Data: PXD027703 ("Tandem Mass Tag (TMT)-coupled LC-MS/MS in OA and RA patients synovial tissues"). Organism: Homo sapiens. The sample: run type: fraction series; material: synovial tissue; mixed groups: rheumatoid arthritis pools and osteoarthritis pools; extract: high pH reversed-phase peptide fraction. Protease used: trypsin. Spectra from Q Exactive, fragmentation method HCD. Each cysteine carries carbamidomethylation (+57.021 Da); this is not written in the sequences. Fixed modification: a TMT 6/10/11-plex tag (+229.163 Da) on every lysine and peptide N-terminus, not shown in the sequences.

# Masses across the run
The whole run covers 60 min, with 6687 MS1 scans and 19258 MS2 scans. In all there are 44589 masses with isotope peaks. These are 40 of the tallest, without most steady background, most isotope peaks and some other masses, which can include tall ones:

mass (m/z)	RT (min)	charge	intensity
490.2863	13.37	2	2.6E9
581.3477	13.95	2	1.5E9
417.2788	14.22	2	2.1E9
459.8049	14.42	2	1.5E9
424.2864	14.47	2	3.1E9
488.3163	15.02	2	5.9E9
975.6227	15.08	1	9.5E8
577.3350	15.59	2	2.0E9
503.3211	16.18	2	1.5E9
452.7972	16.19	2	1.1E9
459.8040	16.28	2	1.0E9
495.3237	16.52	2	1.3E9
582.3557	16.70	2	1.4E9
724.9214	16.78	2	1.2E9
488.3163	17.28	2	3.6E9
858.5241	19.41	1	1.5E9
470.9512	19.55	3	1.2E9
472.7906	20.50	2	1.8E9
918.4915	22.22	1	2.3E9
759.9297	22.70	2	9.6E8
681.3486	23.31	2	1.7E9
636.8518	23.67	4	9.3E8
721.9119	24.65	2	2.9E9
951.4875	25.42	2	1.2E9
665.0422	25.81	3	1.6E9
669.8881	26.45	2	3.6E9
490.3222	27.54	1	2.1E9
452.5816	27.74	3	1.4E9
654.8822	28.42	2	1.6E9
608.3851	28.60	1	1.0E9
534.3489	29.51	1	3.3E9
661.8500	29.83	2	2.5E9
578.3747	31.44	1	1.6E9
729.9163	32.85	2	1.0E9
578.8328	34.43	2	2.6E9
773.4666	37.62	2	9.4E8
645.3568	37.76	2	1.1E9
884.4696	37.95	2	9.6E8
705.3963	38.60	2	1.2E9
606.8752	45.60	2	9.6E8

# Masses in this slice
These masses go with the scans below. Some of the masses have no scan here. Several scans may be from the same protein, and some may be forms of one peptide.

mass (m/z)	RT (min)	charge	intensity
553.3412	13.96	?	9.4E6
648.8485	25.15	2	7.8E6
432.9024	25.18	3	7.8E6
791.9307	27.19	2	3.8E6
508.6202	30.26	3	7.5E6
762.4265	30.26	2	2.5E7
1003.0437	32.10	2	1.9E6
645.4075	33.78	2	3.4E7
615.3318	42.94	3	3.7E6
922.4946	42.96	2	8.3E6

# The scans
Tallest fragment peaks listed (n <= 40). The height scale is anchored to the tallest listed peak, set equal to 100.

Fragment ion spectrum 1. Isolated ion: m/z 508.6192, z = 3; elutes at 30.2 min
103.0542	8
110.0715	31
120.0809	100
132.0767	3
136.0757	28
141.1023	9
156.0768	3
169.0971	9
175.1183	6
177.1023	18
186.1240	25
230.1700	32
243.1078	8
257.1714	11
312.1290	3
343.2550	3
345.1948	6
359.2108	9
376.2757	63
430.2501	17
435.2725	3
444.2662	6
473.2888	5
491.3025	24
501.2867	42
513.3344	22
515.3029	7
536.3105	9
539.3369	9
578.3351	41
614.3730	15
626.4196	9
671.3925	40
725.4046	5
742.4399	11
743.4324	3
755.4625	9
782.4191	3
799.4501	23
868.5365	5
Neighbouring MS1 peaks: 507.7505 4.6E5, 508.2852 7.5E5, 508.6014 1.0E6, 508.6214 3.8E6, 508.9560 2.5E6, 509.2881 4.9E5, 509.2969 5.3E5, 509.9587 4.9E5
First choice: EAALGAGFSDK, probability 99%
Protein: Trifunctional enzyme subunit beta, mitochondrial (HADHB, P55084)
Ion assignments: 120.0809: F immonium, 230.1700: tag ion, 359.2108: b1, 376.2757: y1, 430.2501: b2, 473.2888: a3, 491.3025: y2, 501.2867: b3, 578.3351: y3, 614.3730: b4, 671.3925: b5, 725.4046: y4, 782.4191: y5, 799.4501: b7

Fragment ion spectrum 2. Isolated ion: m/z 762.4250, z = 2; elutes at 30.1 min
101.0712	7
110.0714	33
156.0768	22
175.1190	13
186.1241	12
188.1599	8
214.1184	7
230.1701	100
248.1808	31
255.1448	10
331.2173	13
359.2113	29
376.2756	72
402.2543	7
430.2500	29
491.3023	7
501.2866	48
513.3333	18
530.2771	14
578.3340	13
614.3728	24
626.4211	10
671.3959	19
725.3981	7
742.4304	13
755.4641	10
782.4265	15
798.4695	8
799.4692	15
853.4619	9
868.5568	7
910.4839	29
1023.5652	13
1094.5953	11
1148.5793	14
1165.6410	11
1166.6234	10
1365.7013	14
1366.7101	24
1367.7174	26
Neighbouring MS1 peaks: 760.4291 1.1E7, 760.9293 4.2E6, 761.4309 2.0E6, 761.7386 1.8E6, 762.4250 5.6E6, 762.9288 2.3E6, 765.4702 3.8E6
The same neutral mass as scan 1, in a different charge state and at about the same time. The peaks in common include that scan's b3, b4, b5, y1, y2, y3, y4 and y5.
First choice: EAALGAGFSDK, probability 99%
Protein: Trifunctional enzyme subunit beta, mitochondrial (HADHB, P55084)
Ion assignments: 230.1701: tag ion, 331.2173: a1, 359.2113: b1, 376.2756: y1, 402.2543: a2, 430.2500: b2, 491.3023: y2, 501.2866: b3, 578.3340: y3, 614.3728: b4, 671.3959: b5, 725.3981: y4, 742.4304: b6, 782.4265: y5, 853.4619: y6, 910.4839: y7, 1023.5652: y8, 1094.5953: y9, 1148.5793: b10, 1165.6410: y10

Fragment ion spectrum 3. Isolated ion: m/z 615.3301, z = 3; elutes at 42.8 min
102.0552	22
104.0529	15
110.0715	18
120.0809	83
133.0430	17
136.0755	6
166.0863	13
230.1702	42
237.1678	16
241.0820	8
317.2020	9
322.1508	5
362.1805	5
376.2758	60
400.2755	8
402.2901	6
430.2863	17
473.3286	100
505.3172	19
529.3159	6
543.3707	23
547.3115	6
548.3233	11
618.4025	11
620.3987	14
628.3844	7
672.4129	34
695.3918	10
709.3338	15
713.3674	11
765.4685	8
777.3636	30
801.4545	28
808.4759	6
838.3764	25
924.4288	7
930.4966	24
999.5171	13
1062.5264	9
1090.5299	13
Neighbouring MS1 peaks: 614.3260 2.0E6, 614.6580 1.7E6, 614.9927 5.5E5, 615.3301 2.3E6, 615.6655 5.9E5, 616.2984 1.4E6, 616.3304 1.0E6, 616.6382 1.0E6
First choice: SYNDELQFLEK, probability 99%
Protein: RNA-splicing ligase RtcB homolog (RTCB, Q9Y3I0)
Ion assignments: 102.0552: E immonium, 120.0809: F immonium, 136.0755: Y immonium, 230.1702: tag ion, 317.2020: b1, 376.2758: y1, 505.3172: y2, 618.4025: y3, 709.3338: b4, 765.4685: y4, 838.3764: b5

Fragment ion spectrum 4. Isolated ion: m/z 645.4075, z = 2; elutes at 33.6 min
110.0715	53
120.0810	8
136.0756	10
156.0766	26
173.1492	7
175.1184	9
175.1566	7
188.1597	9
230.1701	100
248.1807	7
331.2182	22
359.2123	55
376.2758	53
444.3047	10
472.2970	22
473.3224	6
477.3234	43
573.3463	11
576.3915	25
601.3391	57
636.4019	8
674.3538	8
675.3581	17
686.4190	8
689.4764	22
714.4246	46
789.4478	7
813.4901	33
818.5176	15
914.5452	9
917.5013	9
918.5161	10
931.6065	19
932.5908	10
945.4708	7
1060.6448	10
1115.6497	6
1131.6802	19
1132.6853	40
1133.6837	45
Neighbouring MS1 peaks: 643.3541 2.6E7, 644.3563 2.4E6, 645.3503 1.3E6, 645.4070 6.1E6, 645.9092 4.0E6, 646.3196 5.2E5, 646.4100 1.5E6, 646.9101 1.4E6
First choice: ELELVTK, probability 99%
Protein: Beta-hexosaminidase subunit alpha (HEXA, P06865)
Ion assignments: 230.1701: tag ion, 331.2182: a1, 359.2123: b1, 376.2758: y1, 444.3047: a2, 472.2970: b2, 477.3234: y2, 573.3463: a3, 576.3915: y3, 601.3391: b3, 636.4019: parent-H2O++, 689.4764: y4, 714.4246: b4, 813.4901: b5, 818.5176: y5, 914.5452: b6, 931.6065: y6

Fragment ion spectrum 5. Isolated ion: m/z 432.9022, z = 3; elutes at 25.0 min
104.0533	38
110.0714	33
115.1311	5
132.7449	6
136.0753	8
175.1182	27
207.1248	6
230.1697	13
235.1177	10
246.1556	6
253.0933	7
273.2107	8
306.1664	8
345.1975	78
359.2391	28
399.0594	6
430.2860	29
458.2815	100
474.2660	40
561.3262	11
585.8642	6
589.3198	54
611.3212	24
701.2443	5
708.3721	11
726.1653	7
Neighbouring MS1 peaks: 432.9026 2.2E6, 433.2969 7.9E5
First choice: DLMPHDLAR, probability 99%
Protein: Trifunctional enzyme subunit beta, mitochondrial (HADHB, P55084)
Ion assignments: 104.0533: M immonium, 110.0714: H immonium, 175.1182: y1, 207.1248: internal-PH-CO, 230.1697: tag ion, 235.1177: internal-PH, 246.1556: y2, 253.0933: internal-HD, 306.1664: y5++, 345.1975: b1, 359.2391: y3, 430.2860: a2, 458.2815: b2, 474.2660: y4, 561.3262: a3, 589.3198: b3, 611.3212: y5, 708.3721: y6

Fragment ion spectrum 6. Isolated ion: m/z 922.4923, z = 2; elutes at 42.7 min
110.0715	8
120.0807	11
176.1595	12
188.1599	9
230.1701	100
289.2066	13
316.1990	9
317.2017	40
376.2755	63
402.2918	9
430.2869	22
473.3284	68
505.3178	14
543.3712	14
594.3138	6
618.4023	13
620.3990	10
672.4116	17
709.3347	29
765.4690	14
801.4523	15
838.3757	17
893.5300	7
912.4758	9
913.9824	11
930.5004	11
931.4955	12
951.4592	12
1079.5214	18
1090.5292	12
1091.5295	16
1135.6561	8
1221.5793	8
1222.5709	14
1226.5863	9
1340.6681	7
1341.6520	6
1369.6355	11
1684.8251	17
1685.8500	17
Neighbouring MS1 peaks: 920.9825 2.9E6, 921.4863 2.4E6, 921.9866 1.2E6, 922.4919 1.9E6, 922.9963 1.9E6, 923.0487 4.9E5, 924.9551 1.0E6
Same neutral mass as scan 3, at another charge and at about the same time. The peaks in common include scan 3's b1, b4, b5, y1, y2, y3 and y4.
First choice: SYNDELQFLEK, probability 99%
Protein: RNA-splicing ligase RtcB homolog (RTCB, Q9Y3I0)
Ion assignments: 120.0807: F immonium, 230.1701: tag ion, 289.2066: a1, 317.2017: b1, 376.2755: y1, 505.3178: y2, 594.3138: b3, 618.4023: y3, 709.3347: b4, 765.4690: y4, 838.3757: b5, 893.5300: y5, 913.9824: parent-NH3++, 951.4592: b6, 1079.5214: b7, 1135.6561: y7, 1226.5863: b8

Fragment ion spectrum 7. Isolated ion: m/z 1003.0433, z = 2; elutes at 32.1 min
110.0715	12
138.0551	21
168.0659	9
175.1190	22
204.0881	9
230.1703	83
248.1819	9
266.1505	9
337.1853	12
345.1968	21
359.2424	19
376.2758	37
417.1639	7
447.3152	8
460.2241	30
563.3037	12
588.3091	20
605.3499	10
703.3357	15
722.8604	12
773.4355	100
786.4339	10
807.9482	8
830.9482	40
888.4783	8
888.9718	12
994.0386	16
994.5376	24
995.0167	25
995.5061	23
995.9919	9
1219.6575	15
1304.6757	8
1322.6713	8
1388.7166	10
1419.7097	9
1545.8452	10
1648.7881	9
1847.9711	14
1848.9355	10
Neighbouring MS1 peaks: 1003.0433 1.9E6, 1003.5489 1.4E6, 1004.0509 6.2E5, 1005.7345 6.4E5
First choice: DN(deam)GIRPSSLEQMAK, probability 60% / something unlisted, probability 40%
Protein: Trifunctional enzyme subunit beta, mitochondrial (HADHB, P55084), if the peptide is right
Ion assignments: 230.1703: tag ion, 345.1968: b1, 376.2758: y1, 447.3152: y2, 460.2241: b2, 773.4355: y12++, 786.4339: b5, 830.9482: y13++, 994.0386: parent-H2O++, 994.5376: parent-NH3++, 1219.6575: y9

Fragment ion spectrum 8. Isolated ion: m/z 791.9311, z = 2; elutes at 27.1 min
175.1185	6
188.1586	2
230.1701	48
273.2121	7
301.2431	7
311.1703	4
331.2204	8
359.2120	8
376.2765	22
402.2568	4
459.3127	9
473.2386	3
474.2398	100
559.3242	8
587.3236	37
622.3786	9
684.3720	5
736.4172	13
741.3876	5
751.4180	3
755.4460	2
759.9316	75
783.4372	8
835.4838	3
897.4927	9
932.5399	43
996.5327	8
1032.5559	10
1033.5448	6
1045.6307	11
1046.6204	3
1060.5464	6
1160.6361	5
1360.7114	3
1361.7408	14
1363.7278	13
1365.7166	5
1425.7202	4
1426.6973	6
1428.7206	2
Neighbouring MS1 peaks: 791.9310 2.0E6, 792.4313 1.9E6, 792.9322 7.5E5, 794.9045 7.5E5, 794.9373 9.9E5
First choice: EDIPVNYM(ox)K, probability 99%
Protein: Beta-hexosaminidase subunit alpha (HEXA, P06865)
Ion assignments: 230.1701: tag ion, 311.1703: internal-PVN, 331.2204: a1, 359.2120: b1, 376.2765: y1, 459.3127: y2-CH4SO, 474.2398: b2, 559.3242: a3, 587.3236: b3, 622.3786: y3-CH4SO, 684.3720: b4, 736.4172: y4-CH4SO, 755.4460: a5, 759.9316: parent-CH4SO++, 783.4372: b5, 835.4838: y5-CH4SO, 897.4927: b6, 932.5399: y6-CH4SO, 996.5327: y6, 1032.5559: a7, 1060.5464: b7

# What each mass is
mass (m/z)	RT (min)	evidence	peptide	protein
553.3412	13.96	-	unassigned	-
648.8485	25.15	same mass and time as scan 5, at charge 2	DLMPHDLAR	HADHB
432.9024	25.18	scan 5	DLMPHDLAR	HADHB
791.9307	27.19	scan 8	EDIPVNYM(ox)K	HEXA
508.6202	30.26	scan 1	EAALGAGFSDK	HADHB
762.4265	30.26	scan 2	EAALGAGFSDK	HADHB
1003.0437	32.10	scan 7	DN(deam)GIRPSSLEQMAK (uncertain)	HADHB, if the peptide is right
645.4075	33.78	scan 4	ELELVTK	HEXA
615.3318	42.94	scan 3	SYNDELQFLEK	RTCB
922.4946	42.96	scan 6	SYNDELQFLEK	RTCB

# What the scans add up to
- Scans 1, 2 and 5: 2 peptides of Trifunctional enzyme subunit beta, mitochondrial (HADHB, P55084). These scans cover residues 73-81 and 118-128 of its 474 residues. Scan 7 may belong here too.
- Scans 4 and 8: 2 peptides of Beta-hexosaminidase subunit alpha (HEXA, P06865). These scans cover residues 394-409 of its 529 residues.